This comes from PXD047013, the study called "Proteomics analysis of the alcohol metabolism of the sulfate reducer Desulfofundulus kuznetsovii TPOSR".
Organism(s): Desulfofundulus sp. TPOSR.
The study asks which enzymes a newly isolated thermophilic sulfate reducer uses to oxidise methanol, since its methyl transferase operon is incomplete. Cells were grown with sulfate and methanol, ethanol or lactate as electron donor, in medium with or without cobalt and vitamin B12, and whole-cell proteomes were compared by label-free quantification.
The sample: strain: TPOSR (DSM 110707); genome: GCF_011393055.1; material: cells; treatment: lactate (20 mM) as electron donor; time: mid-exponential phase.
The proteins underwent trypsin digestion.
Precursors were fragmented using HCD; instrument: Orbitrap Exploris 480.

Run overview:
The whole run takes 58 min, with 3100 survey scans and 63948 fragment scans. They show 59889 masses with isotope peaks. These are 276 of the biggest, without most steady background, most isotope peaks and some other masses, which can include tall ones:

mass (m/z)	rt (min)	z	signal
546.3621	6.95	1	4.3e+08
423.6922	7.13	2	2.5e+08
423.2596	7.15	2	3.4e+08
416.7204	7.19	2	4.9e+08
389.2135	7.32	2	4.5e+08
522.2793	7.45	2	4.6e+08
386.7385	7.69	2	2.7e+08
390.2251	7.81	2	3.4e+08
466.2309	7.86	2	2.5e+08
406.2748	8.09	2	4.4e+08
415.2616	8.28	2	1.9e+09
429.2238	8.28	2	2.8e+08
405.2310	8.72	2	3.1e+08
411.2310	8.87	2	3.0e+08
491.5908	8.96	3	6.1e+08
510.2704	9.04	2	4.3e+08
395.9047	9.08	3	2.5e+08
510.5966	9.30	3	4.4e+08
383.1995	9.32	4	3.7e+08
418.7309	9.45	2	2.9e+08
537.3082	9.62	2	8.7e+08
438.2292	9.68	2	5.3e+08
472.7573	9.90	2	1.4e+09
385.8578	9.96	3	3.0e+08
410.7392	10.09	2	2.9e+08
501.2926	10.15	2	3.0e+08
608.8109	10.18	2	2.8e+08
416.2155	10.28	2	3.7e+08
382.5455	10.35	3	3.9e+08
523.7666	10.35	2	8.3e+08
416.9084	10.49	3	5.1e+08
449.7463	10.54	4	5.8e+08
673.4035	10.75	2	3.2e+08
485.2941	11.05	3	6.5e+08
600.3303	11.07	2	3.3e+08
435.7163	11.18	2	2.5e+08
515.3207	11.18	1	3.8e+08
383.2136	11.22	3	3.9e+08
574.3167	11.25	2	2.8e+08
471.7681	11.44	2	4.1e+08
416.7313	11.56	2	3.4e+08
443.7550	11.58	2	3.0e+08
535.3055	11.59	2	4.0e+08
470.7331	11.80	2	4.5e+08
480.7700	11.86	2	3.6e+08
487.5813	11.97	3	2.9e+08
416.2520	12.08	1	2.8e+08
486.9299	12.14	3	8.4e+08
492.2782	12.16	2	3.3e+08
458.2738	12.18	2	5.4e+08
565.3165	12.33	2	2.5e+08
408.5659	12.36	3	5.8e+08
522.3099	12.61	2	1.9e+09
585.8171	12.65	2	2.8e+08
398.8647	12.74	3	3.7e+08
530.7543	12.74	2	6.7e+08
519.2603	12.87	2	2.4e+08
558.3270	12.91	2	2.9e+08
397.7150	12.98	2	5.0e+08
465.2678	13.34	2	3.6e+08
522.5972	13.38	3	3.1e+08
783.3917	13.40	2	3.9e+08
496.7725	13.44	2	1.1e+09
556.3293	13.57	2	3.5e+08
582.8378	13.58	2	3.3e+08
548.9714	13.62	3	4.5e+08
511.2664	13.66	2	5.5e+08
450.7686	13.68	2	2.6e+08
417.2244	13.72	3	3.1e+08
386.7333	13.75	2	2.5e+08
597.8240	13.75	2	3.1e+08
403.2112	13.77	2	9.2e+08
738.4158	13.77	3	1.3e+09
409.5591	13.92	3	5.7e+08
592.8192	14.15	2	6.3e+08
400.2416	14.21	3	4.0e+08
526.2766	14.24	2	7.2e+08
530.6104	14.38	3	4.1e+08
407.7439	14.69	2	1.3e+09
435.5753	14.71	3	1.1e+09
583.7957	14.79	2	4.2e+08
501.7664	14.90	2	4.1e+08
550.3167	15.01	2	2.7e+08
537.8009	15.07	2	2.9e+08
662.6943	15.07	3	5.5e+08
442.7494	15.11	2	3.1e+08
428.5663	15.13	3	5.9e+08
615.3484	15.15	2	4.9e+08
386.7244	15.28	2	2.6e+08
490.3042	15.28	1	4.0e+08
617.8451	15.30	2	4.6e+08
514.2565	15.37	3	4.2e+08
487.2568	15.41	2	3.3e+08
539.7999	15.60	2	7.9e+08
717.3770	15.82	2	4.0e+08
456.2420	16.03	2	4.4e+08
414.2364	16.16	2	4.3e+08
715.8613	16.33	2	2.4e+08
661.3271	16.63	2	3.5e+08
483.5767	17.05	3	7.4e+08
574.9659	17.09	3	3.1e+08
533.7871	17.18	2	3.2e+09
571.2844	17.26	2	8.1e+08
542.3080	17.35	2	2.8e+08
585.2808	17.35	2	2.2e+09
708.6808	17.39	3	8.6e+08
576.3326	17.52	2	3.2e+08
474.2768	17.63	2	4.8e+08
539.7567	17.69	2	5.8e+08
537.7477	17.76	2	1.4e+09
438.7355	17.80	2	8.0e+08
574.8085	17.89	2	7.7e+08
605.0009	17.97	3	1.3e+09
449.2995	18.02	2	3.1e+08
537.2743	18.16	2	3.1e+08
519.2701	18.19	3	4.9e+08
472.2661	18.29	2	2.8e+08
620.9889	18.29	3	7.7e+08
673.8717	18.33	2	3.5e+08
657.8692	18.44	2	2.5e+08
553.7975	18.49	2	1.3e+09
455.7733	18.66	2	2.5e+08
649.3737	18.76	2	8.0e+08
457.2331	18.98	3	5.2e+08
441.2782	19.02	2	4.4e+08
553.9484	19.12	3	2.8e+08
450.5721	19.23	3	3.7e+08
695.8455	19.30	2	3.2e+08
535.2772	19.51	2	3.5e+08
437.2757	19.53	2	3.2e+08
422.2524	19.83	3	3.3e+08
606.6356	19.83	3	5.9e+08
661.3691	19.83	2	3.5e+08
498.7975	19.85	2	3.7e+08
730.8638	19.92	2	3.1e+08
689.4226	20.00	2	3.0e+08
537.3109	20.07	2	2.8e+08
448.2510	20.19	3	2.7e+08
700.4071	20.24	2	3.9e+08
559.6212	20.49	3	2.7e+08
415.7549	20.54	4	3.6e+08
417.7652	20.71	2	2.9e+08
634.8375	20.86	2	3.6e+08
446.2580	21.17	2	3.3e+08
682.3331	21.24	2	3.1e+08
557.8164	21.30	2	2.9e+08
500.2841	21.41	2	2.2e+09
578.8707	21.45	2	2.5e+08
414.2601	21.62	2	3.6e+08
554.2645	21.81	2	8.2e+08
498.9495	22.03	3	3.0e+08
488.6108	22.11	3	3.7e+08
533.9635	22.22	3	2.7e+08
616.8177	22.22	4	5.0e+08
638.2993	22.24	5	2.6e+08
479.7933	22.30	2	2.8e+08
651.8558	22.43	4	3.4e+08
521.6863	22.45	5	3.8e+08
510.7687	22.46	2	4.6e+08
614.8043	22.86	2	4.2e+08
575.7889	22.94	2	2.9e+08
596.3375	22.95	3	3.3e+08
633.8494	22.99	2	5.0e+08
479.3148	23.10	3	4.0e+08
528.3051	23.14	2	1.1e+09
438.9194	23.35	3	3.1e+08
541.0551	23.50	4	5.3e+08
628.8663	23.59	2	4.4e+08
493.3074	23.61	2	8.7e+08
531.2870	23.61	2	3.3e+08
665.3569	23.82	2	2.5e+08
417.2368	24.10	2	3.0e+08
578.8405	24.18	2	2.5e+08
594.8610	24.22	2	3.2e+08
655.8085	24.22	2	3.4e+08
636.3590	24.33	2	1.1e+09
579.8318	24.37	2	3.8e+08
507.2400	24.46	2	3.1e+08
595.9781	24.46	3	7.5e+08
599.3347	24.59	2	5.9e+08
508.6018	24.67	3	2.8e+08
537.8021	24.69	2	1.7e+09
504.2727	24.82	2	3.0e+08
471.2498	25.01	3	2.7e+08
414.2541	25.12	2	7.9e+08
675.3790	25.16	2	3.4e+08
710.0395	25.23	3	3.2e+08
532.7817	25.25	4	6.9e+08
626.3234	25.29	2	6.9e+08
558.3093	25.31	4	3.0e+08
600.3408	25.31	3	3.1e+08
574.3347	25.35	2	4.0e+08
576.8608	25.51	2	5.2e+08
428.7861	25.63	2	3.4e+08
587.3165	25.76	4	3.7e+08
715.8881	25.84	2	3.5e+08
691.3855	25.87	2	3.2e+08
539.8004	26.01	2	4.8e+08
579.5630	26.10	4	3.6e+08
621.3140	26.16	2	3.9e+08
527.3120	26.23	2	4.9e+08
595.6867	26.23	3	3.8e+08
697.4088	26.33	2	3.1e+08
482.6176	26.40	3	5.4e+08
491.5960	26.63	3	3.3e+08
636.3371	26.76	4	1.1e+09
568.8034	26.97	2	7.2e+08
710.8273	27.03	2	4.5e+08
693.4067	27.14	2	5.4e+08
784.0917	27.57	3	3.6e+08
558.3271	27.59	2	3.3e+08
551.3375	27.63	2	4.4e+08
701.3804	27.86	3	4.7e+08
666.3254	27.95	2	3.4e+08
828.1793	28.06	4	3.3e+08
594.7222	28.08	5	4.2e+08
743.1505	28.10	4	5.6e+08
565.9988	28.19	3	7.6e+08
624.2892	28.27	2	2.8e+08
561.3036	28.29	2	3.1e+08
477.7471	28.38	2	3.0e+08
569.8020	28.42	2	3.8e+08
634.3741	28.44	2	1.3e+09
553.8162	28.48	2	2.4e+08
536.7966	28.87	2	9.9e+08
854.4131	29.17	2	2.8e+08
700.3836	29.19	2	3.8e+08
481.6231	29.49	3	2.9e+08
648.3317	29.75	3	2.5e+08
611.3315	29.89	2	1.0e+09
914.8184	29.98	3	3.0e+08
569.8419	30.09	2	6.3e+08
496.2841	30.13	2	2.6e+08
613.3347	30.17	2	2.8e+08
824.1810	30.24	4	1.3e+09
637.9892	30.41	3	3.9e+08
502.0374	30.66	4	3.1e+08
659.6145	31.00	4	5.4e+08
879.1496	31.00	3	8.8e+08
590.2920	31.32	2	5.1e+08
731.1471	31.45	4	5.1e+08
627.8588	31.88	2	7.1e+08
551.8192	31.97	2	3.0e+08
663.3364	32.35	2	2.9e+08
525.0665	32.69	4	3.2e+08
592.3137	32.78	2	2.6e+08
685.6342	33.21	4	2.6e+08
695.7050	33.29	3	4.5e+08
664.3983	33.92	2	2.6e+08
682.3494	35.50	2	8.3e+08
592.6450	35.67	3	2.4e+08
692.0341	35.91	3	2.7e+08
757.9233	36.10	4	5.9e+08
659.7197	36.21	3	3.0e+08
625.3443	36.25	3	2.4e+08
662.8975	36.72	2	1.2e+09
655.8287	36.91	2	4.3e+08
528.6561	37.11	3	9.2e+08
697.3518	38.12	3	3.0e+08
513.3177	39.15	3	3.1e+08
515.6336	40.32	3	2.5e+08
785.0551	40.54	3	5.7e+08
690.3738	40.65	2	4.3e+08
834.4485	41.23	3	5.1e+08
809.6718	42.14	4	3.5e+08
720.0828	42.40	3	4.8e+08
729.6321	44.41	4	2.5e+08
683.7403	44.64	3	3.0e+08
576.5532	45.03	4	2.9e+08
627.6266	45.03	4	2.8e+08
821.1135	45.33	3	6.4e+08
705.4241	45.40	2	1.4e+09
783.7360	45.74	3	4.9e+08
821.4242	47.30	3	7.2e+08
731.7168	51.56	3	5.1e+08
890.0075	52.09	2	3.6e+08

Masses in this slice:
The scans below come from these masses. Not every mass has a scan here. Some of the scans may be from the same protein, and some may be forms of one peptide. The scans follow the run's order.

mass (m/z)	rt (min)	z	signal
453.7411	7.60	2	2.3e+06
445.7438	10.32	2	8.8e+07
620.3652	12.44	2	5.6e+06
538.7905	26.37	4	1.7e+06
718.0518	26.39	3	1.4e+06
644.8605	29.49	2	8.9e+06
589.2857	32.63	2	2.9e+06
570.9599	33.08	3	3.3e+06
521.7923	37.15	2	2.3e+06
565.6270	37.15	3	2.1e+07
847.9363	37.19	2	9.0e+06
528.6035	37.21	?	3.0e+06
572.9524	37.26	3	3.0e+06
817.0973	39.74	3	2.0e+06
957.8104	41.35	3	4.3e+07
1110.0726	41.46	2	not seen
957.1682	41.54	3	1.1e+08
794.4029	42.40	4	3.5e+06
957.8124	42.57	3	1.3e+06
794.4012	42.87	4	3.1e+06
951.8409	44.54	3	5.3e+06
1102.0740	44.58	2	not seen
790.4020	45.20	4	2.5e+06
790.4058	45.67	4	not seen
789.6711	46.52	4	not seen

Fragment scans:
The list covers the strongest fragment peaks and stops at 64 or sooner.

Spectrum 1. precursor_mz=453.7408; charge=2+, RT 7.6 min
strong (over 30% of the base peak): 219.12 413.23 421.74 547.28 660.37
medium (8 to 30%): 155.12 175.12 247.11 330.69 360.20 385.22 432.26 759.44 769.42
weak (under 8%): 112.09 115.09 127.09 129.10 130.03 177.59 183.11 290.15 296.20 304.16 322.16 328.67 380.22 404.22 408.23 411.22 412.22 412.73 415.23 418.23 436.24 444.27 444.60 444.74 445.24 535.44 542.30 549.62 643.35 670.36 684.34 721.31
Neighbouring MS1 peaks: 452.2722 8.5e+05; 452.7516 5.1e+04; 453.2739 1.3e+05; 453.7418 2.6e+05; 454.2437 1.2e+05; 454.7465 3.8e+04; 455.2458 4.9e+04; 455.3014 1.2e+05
Best match: M(+15.99)VLDKER
Confidence: 99%
Ions assigned:
112.09,imm. R-NH3
175.12,y1
183.11,b2-CH4SO
219.12,a2
247.11,b2
296.20,b3-CH4SO
304.16,y2
330.69,y5++
360.20,b3
380.22,y6++
411.22,b4-CH4SO
415.23,y3-NH3
421.74,parent-CH4SO++
432.26,y3
444.74,parent-H2O++
547.28,y4
643.35,y5-NH3
660.37,y5
759.44,y6

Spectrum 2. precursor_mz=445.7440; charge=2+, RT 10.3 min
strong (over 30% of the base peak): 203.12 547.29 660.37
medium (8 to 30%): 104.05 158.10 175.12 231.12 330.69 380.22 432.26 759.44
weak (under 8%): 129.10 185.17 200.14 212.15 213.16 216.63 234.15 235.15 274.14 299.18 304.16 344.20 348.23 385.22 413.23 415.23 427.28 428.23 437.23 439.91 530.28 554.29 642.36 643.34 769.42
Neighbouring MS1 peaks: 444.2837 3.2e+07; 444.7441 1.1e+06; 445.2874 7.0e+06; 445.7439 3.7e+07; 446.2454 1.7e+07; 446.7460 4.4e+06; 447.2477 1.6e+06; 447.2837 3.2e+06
Relative to scan 1, the neutral mass is about 15.99 Da lighter. Recurring here: that scan's y1, y2, y3, y4, y5, y5++, y6 and y6++. Shifted by that mass: that scan's b2 to 231.12, b3 to 344.20.
Best match: MVLDKER
Confidence: 99%
Ions assigned:
104.05,imm. M
175.12,y1
185.17,int(VL-CO)
203.12,a2
213.16,int(VL)
231.12,b2
274.14,y4++
304.16,y2
330.69,y5++
344.20,b3
380.22,y6++
415.23,y3-NH3
432.26,y3
437.23,parent-NH3++
547.29,y4
642.36,y5-H2O
643.34,y5-NH3
660.37,y5
759.44,y6

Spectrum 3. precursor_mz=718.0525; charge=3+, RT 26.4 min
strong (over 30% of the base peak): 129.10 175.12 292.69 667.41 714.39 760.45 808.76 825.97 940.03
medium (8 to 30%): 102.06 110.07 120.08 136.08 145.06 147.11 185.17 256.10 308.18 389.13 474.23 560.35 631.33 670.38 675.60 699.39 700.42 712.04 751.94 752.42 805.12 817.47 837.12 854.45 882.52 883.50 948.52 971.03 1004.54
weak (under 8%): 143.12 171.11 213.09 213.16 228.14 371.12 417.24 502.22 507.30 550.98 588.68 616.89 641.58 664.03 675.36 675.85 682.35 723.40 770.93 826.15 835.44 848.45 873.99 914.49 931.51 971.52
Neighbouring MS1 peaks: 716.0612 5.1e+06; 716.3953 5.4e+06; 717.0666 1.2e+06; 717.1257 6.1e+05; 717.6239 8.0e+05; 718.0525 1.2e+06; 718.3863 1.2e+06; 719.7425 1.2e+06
Best match: GSEDIMWTIKFRNGTIKR
Confidence: 99%
Ions assigned:
102.06,imm. E
120.08,imm. F
145.06,b2
175.12,y1
256.10,b3-H2O
371.12,b4-H2O
389.13,b4
474.23,a5
502.22,b5
560.35,y9++
616.89,y10++
667.41,y11++
712.04,parent-H2O+++
751.94,y12-NH3++
760.45,y12++
817.47,y13-NH3++
825.97,y13++
873.99,y14-NH3++
882.52,y14++
931.51,y15-NH3++
940.03,y15++
1004.54,y16++

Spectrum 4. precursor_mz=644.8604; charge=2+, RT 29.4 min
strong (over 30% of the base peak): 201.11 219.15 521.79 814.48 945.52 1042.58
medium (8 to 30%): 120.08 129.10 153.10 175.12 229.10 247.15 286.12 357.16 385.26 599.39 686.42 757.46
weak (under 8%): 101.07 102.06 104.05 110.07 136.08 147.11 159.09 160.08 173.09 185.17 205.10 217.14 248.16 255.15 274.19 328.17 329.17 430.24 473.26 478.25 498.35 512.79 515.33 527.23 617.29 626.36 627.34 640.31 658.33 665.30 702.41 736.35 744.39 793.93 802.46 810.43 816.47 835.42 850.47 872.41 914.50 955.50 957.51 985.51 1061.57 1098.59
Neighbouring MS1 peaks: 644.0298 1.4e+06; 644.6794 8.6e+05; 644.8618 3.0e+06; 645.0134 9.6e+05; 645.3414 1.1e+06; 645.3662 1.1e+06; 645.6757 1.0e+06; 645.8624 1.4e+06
Best match: FVPMGASTIPLR
Confidence: 99%
Ions assigned:
104.05,imm. M
120.08,imm. F
175.12,y1
201.11,int(PM-CO)
219.15,a2
229.10,int(PM)
247.15,b2
286.12,int(PMG)
328.17,int(VPM)
357.16,int(PMGA)
385.26,y3
473.26,y9++
498.35,y4
512.79,y10-H2O++
521.79,y10++
599.39,y5
686.42,y6
757.46,y7
814.48,y8
945.52,y9
1042.58,y10

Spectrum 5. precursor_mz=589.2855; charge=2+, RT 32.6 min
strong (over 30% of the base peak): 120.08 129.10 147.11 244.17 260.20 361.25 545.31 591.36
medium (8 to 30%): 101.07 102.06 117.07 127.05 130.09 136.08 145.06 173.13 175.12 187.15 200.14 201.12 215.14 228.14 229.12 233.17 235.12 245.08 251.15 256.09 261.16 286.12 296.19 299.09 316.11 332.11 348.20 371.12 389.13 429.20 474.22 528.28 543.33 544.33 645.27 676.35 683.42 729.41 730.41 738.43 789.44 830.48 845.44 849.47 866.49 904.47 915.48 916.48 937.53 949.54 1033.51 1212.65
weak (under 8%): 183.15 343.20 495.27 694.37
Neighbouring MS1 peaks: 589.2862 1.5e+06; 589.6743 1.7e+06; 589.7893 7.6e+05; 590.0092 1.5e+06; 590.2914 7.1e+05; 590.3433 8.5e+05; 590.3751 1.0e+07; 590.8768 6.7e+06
Best match: GSEDIMW(+15.99)T(-18.01)IK
Confidence: 90%
Ions assigned:
102.06,imm. E
117.07,a2
127.05,b2-H2O
129.10,y1-H2O
130.09,y1-NH3
145.06,b2
147.11,y1
256.09,b3-H2O
260.20,y2
332.11,int(SED)
371.12,b4-H2O
389.13,b4
528.28,y4-NH3
545.31,y4
676.35,y5
789.44,y6
904.47,y7
1033.51,y8

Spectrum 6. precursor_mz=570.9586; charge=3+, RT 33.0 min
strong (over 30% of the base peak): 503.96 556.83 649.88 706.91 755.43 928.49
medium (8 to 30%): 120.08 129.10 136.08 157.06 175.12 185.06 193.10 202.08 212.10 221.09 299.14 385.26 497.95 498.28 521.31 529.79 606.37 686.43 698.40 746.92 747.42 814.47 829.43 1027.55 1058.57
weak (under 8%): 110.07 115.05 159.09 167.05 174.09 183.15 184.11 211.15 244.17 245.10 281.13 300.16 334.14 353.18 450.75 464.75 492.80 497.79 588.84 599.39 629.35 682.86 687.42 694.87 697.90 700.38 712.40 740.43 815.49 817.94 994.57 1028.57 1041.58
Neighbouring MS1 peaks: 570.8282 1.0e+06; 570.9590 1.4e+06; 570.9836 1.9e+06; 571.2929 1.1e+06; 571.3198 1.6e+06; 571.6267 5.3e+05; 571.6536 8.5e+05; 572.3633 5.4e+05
Relative to scan 4, the neutral mass is about 422.15 Da heavier. The peaks in common include scan 4's y1, y3, y5 and y6.
Best match: GYADFVPM(+15.99)GASTIPLR
Confidence: 90%
Ions assigned:
120.08,imm. F
136.08,imm. Y
175.12,y1
193.10,a2
221.09,b2
385.26,y3
497.79,y10-CH4SO++
529.79,y10++
599.39,y5
686.43,y6
740.43,y7-NH3
994.57,y10-CH4SO
1058.57,y10

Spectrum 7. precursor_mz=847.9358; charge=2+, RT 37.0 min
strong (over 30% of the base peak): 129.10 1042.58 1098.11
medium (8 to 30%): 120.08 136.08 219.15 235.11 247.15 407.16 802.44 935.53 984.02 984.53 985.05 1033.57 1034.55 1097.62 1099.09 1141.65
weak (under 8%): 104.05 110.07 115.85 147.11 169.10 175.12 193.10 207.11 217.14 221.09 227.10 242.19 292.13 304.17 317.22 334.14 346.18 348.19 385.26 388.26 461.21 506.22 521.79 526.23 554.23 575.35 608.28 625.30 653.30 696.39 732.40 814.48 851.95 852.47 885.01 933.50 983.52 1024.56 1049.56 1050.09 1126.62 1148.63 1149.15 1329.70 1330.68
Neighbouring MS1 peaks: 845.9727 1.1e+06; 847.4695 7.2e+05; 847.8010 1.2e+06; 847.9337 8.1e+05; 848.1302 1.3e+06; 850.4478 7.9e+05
Against scan 6, this peptide measures about 16.00 Da lighter. Recurring here: that scan's b2, y1 and y3. Moved by the same mass, divided by the ion's charge: that scan's y10 to 1042.58, y10++ to 521.79.
Best match: GYADFVPMGASTIPLR
Confidence: 99%
Ions assigned:
104.05,imm. M
120.08,imm. F
136.08,imm. Y
175.12,y1
193.10,a2
221.09,b2
292.13,b3
334.14,int(ADF)
385.26,y3
407.16,b4
521.79,y10++
526.23,a5
554.23,b5
625.30,a6
653.30,b6
814.48,y8
1024.56,y10-H2O
1042.58,y10
1141.65,y11

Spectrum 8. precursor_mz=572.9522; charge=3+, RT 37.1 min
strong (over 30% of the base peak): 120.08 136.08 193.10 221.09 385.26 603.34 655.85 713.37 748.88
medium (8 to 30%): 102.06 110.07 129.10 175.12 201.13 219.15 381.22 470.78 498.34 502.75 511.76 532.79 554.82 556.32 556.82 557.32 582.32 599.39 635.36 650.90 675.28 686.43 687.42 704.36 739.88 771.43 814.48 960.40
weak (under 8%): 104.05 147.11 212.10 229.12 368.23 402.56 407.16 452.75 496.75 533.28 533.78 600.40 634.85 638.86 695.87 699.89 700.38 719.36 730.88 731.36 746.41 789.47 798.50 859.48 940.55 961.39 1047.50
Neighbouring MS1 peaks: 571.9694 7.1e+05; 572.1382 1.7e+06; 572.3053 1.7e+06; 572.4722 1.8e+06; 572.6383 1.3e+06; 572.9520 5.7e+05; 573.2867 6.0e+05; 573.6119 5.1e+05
Best match: unidentified

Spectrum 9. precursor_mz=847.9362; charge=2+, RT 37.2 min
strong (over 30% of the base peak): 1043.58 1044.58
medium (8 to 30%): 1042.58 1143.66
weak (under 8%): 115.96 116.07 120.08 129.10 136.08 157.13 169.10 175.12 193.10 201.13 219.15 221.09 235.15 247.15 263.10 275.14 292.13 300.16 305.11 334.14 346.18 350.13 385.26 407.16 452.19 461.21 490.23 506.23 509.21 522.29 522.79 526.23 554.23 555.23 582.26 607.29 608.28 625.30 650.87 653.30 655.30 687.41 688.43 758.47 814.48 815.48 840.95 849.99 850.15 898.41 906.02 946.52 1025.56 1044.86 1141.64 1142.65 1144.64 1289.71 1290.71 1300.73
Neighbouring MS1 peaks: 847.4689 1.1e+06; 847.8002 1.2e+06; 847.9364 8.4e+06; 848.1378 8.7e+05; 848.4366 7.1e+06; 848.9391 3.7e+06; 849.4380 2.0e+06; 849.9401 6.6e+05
Same precursor as scan 7 and at about the same time. Shared peaks include that scan's b4, b5, b6, y1, y3, y8, y10 and y11.
Best match: GYADFVPMGASTIPLR
Confidence: 99%
Ions assigned:
120.08,imm. F
136.08,imm. Y
175.12,y1
193.10,a2
221.09,b2
292.13,b3
334.14,int(ADF)
350.13,int(YAD)
385.26,y3
407.16,b4
526.23,a5
554.23,b5
625.30,a6
653.30,b6
814.48,y8
1042.58,y10
1141.64,y11

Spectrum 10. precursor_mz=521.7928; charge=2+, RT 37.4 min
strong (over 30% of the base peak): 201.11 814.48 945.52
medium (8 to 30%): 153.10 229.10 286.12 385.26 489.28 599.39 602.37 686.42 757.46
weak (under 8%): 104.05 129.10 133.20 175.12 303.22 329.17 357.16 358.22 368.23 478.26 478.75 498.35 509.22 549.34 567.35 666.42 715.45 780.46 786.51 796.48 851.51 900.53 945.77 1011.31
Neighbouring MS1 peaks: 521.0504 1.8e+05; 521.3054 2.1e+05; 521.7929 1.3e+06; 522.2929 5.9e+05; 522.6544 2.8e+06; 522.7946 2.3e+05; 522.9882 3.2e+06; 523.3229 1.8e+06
Against scan 4, this peptide measures about 246.14 Da lighter. Recurring here: that scan's y1, y3, y4, y5, y6, y7, y8 and y9.
Best match: PMGASTIPLR
Confidence: 99%
Ions assigned:
104.05,imm. M
175.12,y1
201.11,a2
229.10,b2
286.12,b3
329.17,a4
357.16,b4
368.23,y3-NH3
385.26,y3
498.35,y4
599.39,y5
686.42,y6
757.46,y7
796.48,y8-H2O
814.48,y8
945.52,y9

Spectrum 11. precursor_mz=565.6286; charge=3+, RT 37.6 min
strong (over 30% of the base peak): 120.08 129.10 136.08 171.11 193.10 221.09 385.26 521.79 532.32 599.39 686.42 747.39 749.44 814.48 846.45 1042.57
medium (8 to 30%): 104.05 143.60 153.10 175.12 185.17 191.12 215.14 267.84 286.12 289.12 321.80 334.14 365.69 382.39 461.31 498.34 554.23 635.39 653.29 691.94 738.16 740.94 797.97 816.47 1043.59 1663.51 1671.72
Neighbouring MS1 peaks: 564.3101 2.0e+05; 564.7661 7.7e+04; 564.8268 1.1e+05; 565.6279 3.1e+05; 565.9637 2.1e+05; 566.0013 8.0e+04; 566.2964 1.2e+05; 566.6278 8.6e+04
Same neutral mass as scan 9, in a different charge state and at about the same time. The peaks in common include that scan's b2, b5, b6, y1, y3, y8 and y10.
Best match: GYADFVPMGASTIPLR
Confidence: 99%
Ions assigned:
104.05,imm. M
120.08,imm. F
136.08,imm. Y
175.12,y1
193.10,a2
215.14,int(TI)
221.09,b2
286.12,int(PMG)
334.14,int(ADF)
385.26,y3
498.34,y4
521.79,y10++
554.23,b5
599.39,y5
653.29,b6
686.42,y6
814.48,y8
1042.57,y10

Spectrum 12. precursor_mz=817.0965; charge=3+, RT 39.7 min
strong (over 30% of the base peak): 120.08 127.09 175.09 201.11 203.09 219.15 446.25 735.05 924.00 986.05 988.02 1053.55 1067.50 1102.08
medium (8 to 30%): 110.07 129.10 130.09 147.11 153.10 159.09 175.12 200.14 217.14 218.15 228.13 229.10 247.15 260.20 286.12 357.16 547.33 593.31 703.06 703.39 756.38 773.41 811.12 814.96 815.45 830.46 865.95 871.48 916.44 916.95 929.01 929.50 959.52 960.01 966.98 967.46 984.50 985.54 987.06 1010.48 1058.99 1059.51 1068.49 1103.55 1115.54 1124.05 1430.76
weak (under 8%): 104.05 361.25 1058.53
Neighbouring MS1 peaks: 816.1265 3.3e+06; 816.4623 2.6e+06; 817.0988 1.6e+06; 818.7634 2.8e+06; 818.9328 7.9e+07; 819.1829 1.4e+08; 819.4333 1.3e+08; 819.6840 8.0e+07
Against scan 4, the neutral mass is about 1160.56 Da heavier. The peaks in common include scan 4's b2. Shifted by that mass, divided by the ion's charge: scan 4's y9++ to 1053.55 (y19++ here), y10++ to 1102.08 (y20++ here).
Best match: FVPMGASTIPLRGSEDIMWTIK
Confidence: 90%
Ions assigned:
104.05,imm. M
120.08,imm. F
129.10,y1-H2O
130.09,y1-NH3
147.11,y1
159.09,imm. W
219.15,a2
247.15,b2
260.20,y2
286.12,int(PMG)
357.16,int(PMGA)
361.25,y3
547.33,y4
735.05,y20+++
773.41,y13++
871.48,y15-H2O++
924.00,y16++
959.52,y17++
960.01,y17++ isotope
988.02,y18++
1053.55,y19++
1102.08,y20++
1430.76,y12-H2O

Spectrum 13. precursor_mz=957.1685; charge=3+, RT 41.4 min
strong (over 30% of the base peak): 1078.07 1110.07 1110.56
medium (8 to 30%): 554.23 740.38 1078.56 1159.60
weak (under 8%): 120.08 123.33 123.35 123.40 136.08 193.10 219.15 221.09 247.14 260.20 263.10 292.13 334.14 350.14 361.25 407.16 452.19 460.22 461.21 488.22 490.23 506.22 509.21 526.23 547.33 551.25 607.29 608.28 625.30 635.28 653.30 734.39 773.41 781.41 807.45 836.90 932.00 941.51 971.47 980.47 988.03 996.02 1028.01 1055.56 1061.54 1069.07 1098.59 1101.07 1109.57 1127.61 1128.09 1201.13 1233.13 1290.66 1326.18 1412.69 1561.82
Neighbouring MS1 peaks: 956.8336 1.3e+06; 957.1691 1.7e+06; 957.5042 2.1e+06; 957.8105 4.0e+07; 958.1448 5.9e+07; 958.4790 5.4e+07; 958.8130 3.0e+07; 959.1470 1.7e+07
Best match: GYADFIPLGASTIPLRGSEDIM(+15.99)WTIK isolated at M+2
Confidence: 85%
Ions assigned:
120.08,imm. F
136.08,imm. Y
193.10,a2
221.09,b2
260.20,y2
292.13,b3
334.14,int(ADF)
350.14,int(YAD)
361.25,y3
407.16,b4
526.23,a5
547.33,y4
554.23,b5
781.41,y13++
807.45,y6
932.00,y16++
996.02,y18++
1078.56,b21-H2O++
1561.82,y13

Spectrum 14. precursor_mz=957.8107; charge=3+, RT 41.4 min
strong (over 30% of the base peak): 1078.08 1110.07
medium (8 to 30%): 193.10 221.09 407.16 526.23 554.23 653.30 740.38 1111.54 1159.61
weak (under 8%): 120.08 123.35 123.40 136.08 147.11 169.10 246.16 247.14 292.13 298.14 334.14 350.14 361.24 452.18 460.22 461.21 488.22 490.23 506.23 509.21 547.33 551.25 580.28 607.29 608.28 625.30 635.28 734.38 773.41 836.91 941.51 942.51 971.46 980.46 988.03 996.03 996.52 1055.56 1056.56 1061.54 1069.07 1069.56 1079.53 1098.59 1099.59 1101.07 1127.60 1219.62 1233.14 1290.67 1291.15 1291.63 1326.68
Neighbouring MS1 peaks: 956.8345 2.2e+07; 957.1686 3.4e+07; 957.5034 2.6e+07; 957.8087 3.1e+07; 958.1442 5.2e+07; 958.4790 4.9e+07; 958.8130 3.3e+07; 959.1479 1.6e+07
Compared with scan 12, the neutral mass is about 422.14 Da heavier. Recurring here: that scan's y1, y3, y4, y13++ and y18++.
Best match: GYADFVPM(+15.99)GASTIPLRGSEDIMWTIK
Confidence: 85%
Ions assigned:
120.08,imm. F
136.08,imm. Y
147.11,y1
193.10,a2
221.09,b2
247.14,int(FV)
292.13,b3
334.14,int(ADF)
350.14,int(YAD)
361.24,y3
407.16,b4
526.23,a5
547.33,y4
554.23,b5
625.30,a6
635.28,b6-H2O
653.30,b6
773.41,y13++
988.03,y18++
1061.54,y19++
1078.08,y20-CH4SO++
1101.07,y20-H2O++
1110.07,y20++
1127.60,y21-CH4SO++
1159.61,y21++
1233.14,y22++

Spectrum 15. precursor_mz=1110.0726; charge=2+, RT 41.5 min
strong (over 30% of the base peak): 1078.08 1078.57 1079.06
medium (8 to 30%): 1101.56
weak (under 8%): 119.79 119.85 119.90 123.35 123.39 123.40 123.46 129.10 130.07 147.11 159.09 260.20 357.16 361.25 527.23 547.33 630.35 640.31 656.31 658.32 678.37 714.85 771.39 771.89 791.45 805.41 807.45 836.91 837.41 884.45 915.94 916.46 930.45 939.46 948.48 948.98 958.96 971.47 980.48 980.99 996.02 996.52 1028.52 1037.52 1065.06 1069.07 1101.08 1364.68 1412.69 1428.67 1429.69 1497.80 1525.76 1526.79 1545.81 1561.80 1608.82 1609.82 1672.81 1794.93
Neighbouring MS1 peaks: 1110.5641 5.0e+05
Against scan 14, the neutral mass is about 652.28 Da lighter. Recurring here: that scan's y1, y3 and y4.
Best match: PMGASTIP(+15.99)LRGSEDIMWTIK
Confidence: 50%
Competing matches: PMGASTIPLRGSEDIM(+15.99)WTIK (45%)
Ions assigned for the leading candidate:
129.10,y1-H2O
147.11,y1
159.09,imm. W
260.20,y2
357.16,b4
361.25,y3
527.23,b6-H2O
547.33,y4
640.31,b7-H2O
658.32,b7
678.37,y5
714.85,b14++
771.39,b15++
771.89,b15++ isotope
791.45,y6
836.91,b16++
837.41,b16++ isotope
884.45,b9
971.47,b18-H2O++
980.48,b18++
980.99,b18++ isotope
996.02,y18++
996.52,y18++ isotope
1561.80,y13
1672.81,b16

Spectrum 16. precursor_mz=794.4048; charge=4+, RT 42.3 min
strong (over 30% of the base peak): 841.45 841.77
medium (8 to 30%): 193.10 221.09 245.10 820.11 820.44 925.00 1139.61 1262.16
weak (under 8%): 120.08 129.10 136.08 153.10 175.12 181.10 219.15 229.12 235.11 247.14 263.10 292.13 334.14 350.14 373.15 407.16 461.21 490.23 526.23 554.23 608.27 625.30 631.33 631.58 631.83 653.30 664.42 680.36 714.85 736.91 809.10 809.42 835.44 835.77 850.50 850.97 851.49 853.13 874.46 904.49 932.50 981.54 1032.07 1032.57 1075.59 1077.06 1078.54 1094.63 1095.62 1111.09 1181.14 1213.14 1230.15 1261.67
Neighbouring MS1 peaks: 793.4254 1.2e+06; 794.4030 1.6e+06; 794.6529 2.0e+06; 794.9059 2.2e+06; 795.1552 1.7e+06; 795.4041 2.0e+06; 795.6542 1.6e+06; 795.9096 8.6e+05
Compared with scan 14, this peptide measures about 303.18 Da heavier. The peaks in common include scan 14's b2, b3, b4, b5 and b6. Shifted by that mass, divided by the ion's charge: scan 14's y3 to 664.42 (y5 here), y4 to 850.50 (y6 here), y13++ to 925.00 (y15++ here), y18++ to 1139.61 (y20++ here), y19++ to 1213.14 (y21++ here).
Best match: GYADFVPM(+15.99)GASTIPLRGSEDIMWTIKFR
Confidence: 99%
Ions assigned:
120.08,imm. F
136.08,imm. Y
175.12,y1
193.10,a2
219.15,int(FV-CO)
221.09,b2
229.12,int(DI)
235.11,int(YA)
245.10,int(PM(+15.99))
247.14,int(FV)
263.10,int(DF)
292.13,b3
334.14,int(ADF)
350.14,int(YAD)
373.15,int(PM(+15.99)GA)
407.16,b4
526.23,a5
554.23,b5
625.30,a6
653.30,b6
664.42,y5
809.10,y21+++
809.42,y21+++ isotope
841.45,y22+++
841.77,y22+++ isotope
850.50,y6
874.46,y23+++
925.00,y15++
981.54,y7
1032.07,y17++
1032.57,y17++ isotope
1075.59,y18++
1094.63,y8
1111.09,y19++
1139.61,y20++
1181.14,y21-CH4SO++
1213.14,y21++
1261.67,y22++

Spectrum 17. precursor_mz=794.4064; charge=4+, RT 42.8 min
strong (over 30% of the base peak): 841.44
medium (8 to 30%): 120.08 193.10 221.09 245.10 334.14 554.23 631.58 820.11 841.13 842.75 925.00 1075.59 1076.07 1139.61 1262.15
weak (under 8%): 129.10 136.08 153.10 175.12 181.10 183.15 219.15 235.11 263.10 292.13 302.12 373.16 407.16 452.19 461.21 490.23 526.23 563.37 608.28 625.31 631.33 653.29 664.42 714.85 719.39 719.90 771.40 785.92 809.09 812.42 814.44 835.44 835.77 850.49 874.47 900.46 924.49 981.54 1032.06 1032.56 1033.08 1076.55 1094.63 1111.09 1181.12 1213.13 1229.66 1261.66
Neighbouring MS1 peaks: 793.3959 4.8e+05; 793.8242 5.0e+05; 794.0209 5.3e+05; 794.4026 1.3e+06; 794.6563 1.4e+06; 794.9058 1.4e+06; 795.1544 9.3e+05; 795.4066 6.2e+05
Same precursor as scan 16. Recurring here: that scan's y18++, y19++, y20++, y21++, y21+++, y22++, y22+++ and y23+++.
Best match: GYADFVPM(+15.99)GASTIPLRGSEDIMWTIKFR
Confidence: 99%
Ions assigned:
120.08,imm. F
136.08,imm. Y
175.12,y1
193.10,a2
221.09,b2
235.11,int(YA)
245.10,int(PM(+15.99))
263.10,int(DF)
292.13,b3
302.12,int(PM(+15.99)G)
334.14,int(ADF)
373.16,int(PM(+15.99)GA)
407.16,b4
526.23,a5
554.23,b5
563.37,y4
625.31,a6
653.29,b6
664.42,y5
809.09,y21+++
841.44,y22+++
850.49,y6
874.47,y23+++
925.00,y15++
981.54,y7
1032.06,y17++
1032.56,y17++ isotope
1075.59,y18++
1094.63,y8
1111.09,y19++
1139.61,y20++
1213.13,y21++
1261.66,y22++

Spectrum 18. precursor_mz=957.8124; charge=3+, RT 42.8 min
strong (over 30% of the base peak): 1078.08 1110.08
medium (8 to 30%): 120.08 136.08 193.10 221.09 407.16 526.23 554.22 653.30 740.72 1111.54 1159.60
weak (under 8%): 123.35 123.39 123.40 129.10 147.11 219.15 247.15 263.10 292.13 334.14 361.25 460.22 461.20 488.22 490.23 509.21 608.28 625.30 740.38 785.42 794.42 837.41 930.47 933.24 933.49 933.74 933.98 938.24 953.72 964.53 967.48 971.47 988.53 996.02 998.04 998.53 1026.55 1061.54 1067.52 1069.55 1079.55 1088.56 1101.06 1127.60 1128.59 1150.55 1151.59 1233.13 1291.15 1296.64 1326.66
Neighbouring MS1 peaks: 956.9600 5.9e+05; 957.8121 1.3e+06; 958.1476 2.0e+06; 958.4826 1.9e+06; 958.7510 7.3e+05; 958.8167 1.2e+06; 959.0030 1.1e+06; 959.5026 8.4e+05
The same precursor as scan 14. A modification may sit on another residue here, which would move the fragments between the two sites. The peaks in common include scan 14's b5, b6, y1, y3, y19++, y20++, y21++ and y22++.
Best match: GYADFVPMGASTIPLRGSEDIM(+15.99)WTIK
Confidence: 85%
Ions assigned:
120.08,imm. F
129.10,y1-H2O
136.08,imm. Y
147.11,y1
193.10,a2
219.15,int(FV-CO)
221.09,b2
247.15,int(FV)
263.10,int(DF)
292.13,b3
334.14,int(ADF)
361.25,y3
407.16,b4
526.23,a5
554.22,b5
625.30,a6
653.30,b6
996.02,y18++
1061.54,y19++
1078.08,y20-CH4SO++
1101.06,y20-H2O++
1110.08,y20++
1127.60,y21-CH4SO++
1159.60,y21++
1233.13,y22++

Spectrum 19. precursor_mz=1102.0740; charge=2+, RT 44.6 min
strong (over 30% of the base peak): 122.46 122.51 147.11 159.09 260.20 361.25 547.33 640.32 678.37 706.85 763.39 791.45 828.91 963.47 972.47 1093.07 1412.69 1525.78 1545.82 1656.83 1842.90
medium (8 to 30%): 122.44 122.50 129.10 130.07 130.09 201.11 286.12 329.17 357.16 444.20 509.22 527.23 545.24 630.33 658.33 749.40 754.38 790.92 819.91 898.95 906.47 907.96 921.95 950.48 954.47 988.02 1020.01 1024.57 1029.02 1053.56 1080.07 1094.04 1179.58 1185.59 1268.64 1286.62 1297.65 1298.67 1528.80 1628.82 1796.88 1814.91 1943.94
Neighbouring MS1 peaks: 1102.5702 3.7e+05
Compared with scan 12, the neutral mass is about 246.13 Da lighter. Recurring here: that scan's y1, y2, y3, y4 and y18++.
Best match: PMGASTIPLRGSEDIMWTIK
Confidence: 99%
Ions assigned:
129.10,y1-H2O
130.09,y1-NH3
147.11,y1
159.09,imm. W
201.11,a2
260.20,y2
286.12,b3
329.17,a4
357.16,b4
361.25,y3
444.20,b5
527.23,b6-H2O
545.24,b6
547.33,y4
630.33,a7
640.32,b7-H2O
658.33,b7
678.37,y5
706.85,b14++
754.38,b15-H2O++
763.39,b15++
791.45,y6
819.91,b16-H2O++
828.91,b16++
906.47,y7
921.95,b17++
963.47,b18-H2O++
972.47,b18++
988.02,y18++
1020.01,b19-H2O++
1024.57,b10
1029.02,b19++
1093.07,parent-H2O++
1179.58,y10
1297.65,b13
1412.69,b14
1525.78,b15
1528.80,y13-NH3
1545.82,y13
1628.82,a16
1656.83,b16
1814.91,a17
1842.90,b17
1943.94,b18

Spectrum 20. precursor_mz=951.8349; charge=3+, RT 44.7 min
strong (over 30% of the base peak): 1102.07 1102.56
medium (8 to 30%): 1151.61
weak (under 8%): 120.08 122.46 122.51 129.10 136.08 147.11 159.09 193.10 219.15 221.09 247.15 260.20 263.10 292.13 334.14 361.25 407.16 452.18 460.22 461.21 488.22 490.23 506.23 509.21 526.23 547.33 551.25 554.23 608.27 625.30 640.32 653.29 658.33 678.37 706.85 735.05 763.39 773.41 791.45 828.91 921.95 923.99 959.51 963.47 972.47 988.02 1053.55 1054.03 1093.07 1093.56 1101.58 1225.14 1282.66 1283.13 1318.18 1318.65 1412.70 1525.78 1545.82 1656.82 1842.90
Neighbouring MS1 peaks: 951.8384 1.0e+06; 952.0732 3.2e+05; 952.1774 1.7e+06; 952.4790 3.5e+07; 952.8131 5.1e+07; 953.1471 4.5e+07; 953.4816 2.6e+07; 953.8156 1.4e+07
Best match: GYADFIPLGASTIPLRGSEDIMWTIK isolated at M+2
Confidence: 99%
Ions assigned:
120.08,imm. F
129.10,y1-H2O
136.08,imm. Y
147.11,y1
159.09,imm. W
193.10,a2
221.09,b2
260.20,y2
292.13,b3
361.25,y3
407.16,b4
526.23,a5
547.33,y4
554.23,b5
678.37,y5
773.41,y13++
791.45,y6
923.99,y16++
959.51,y17++
988.02,y18++
1318.65,y11-NH3
1545.82,y13

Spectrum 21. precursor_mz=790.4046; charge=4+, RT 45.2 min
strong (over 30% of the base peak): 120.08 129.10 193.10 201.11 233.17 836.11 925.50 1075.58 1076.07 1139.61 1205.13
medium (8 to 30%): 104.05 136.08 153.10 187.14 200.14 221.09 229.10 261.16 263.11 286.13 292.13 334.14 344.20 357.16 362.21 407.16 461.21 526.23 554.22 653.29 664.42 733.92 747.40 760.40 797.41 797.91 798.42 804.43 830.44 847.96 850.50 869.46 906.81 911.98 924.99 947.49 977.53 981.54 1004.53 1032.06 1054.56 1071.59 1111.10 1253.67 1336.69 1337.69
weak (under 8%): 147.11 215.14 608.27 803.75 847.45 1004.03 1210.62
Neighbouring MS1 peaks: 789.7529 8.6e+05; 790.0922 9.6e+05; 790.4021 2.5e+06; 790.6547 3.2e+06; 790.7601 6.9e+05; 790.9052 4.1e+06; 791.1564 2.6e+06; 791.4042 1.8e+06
Relative to scan 16, this peptide measures about 16.00 Da lighter. Recurring here: that scan's y5, y6, y7, y15++, y17++, y18++, y19++ and y20++. Shifted by that mass, divided by the ion's charge: that scan's y21++ to 1205.13, y21+++ to 803.75, y22++ to 1253.67, y22+++ to 836.11.
Best match: GYADFVPMGASTIPLRGSEDIMWTIKFR
Confidence: 99%
Ions assigned:
104.05,imm. M
120.08,imm. F
136.08,imm. Y
187.14,int(TI-CO)
193.10,a2
201.11,int(PM-CO)
215.14,int(TI)
221.09,b2
229.10,int(PM)
263.11,int(DF)
286.13,int(PMG)
292.13,b3
334.14,int(ADF)
344.20,int(FVP)
357.16,int(PMGA)
407.16,b4
526.23,a5
554.22,b5
653.29,b6
664.42,y5
803.75,y21+++
836.11,y22+++
850.50,y6
924.99,y15++
925.50,y15++ isotope
981.54,y7
1032.06,y17++
1075.58,y18++
1111.10,y19++
1139.61,y20++
1205.13,y21++
1253.67,y22++

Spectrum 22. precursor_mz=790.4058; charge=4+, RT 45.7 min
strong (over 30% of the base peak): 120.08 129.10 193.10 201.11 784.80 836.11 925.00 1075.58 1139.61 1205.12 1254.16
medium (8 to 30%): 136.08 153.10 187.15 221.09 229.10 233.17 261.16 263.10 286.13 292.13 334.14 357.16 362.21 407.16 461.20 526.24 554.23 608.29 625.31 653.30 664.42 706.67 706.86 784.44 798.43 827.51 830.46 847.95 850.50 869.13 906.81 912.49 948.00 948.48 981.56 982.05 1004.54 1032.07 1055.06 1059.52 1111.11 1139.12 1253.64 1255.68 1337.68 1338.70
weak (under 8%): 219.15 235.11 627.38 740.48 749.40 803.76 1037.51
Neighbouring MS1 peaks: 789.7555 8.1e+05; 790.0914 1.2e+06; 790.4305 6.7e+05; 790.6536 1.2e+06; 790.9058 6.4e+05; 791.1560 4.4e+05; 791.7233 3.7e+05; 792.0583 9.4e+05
The same precursor as scan 21 and at about the same time. Recurring here: that scan's y17++, y18++, y19++, y20++, y21++, y21+++, y22++ and y22+++.
Best match: GYADFVPMGASTIPLRGSEDIMWTIKFR
Confidence: 99%
Ions assigned:
120.08,imm. F
136.08,imm. Y
193.10,a2
201.11,int(PM-CO)
221.09,b2
229.10,int(PM)
235.11,int(YA)
263.10,int(DF)
286.13,int(PMG)
292.13,b3
334.14,int(ADF)
357.16,int(PMGA)
407.16,b4
526.24,a5
554.23,b5
653.30,b6
664.42,y5
803.76,y21+++
836.11,y22+++
850.50,y6
869.13,y23+++
925.00,y15++
981.56,y7
1032.07,y17++
1075.58,y18++
1111.11,y19++
1139.61,y20++
1205.12,y21++
1253.64,y22++
1338.70,y10

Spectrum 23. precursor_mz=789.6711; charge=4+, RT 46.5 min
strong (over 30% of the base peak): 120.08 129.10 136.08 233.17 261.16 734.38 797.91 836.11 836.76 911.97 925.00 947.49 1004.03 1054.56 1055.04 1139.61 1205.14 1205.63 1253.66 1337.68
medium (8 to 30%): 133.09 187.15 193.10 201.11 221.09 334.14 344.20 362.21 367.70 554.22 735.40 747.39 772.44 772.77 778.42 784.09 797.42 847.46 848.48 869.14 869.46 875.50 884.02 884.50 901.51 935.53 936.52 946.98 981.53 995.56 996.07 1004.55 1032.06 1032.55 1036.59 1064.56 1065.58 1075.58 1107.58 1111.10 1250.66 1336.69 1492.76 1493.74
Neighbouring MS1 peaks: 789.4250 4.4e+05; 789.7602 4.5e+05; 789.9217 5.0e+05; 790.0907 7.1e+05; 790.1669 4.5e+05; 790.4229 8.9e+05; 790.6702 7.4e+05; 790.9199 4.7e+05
Best match: GYADFIPLGASTIPLRGSEDIMWTIKFR isolated at M+1
Confidence: 90%
Ions assigned:
120.08,imm. F
136.08,imm. Y
193.10,a2
221.09,b2
554.22,b5
925.00,y15++
981.53,y7
1032.06,y17++
1032.55,y17++ isotope
1075.58,y18++
1111.10,y19++
1139.61,y20++

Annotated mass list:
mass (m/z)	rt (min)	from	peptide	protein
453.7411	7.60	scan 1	M(+15.99)VLDKER	Dissimilatory adenylylsulfate reductase beta subunit (A0A1M6L4Y0)
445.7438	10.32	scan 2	MVLDKER	Dissimilatory adenylylsulfate reductase beta subunit (A0A1M6L4Y0)
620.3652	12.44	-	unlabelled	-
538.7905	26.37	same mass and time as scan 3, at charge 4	GSEDIMWTIKFRNGTIKR	Dissimilatory adenylylsulfate reductase beta subunit (A0A1M6L4Y0)
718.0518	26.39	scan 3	GSEDIMWTIKFRNGTIKR	Dissimilatory adenylylsulfate reductase beta subunit (A0A1M6L4Y0)
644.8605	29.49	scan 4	FVPMGASTIPLR	Dissimilatory adenylylsulfate reductase beta subunit (A0A1M6L4Y0)
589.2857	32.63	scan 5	GSEDIMW(+15.99)T(-18.01)IK	Dissimilatory adenylylsulfate reductase beta subunit (A0A1M6L4Y0)
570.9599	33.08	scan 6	GYADFVPM(+15.99)GASTIPLR	Dissimilatory adenylylsulfate reductase beta subunit (A0A1M6L4Y0)
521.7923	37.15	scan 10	PMGASTIPLR	Dissimilatory adenylylsulfate reductase beta subunit (A0A1M6L4Y0)
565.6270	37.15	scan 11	GYADFVPMGASTIPLR	Dissimilatory adenylylsulfate reductase beta subunit (A0A1M6L4Y0)
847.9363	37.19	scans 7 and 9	GYADFVPMGASTIPLR	Dissimilatory adenylylsulfate reductase beta subunit (A0A1M6L4Y0)
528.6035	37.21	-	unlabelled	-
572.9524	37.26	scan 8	unlabelled	-
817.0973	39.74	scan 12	FVPMGASTIPLRGSEDIMWTIK	Dissimilatory adenylylsulfate reductase beta subunit (A0A1M6L4Y0)
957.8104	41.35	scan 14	GYADFVPM(+15.99)GASTIPLRGSEDIMWTIK	Dissimilatory adenylylsulfate reductase beta subunit (A0A1M6L4Y0)
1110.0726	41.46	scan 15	PMGASTIP(+15.99)LRGSEDIMWTIK (site uncertain)	Dissimilatory adenylylsulfate reductase beta subunit (A0A1M6L4Y0)
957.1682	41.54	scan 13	GYADFIPLGASTIPLRGSEDIM(+15.99)WTIK isolated at M+2	a variant or close relative of Dissimilatory adenylylsulfate reductase beta subunit (A0A1M6L4Y0)
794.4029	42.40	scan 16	GYADFVPM(+15.99)GASTIPLRGSEDIMWTIKFR	Dissimilatory adenylylsulfate reductase beta subunit (A0A1M6L4Y0)
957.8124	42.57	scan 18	GYADFVPMGASTIPLRGSEDIM(+15.99)WTIK	Dissimilatory adenylylsulfate reductase beta subunit (A0A1M6L4Y0)
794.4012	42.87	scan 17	GYADFVPM(+15.99)GASTIPLRGSEDIMWTIKFR	Dissimilatory adenylylsulfate reductase beta subunit (A0A1M6L4Y0)
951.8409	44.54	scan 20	GYADFIPLGASTIPLRGSEDIMWTIK isolated at M+2	a variant or close relative of Dissimilatory adenylylsulfate reductase beta subunit (A0A1M6L4Y0)
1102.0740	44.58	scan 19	PMGASTIPLRGSEDIMWTIK	Dissimilatory adenylylsulfate reductase beta subunit (A0A1M6L4Y0)
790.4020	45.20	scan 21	GYADFVPMGASTIPLRGSEDIMWTIKFR	Dissimilatory adenylylsulfate reductase beta subunit (A0A1M6L4Y0)
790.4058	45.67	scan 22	GYADFVPMGASTIPLRGSEDIMWTIKFR	Dissimilatory adenylylsulfate reductase beta subunit (A0A1M6L4Y0)
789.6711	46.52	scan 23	GYADFIPLGASTIPLRGSEDIMWTIKFR isolated at M+1	a variant or close relative of Dissimilatory adenylylsulfate reductase beta subunit (A0A1M6L4Y0)

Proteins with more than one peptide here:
- Scans 1, 2, 3, 4, 5, 6, 7, 9, 10, 11, 12, 13, 14, 15, 16, 17, 18, 19, 20, 21, 22 and 23: 12 peptides of Dissimilatory adenylylsulfate reductase beta subunit (SAMN02745219_03057, A0A1M6L4Y0, Desulfofundulus thermosubterraneus) or of its close relatives.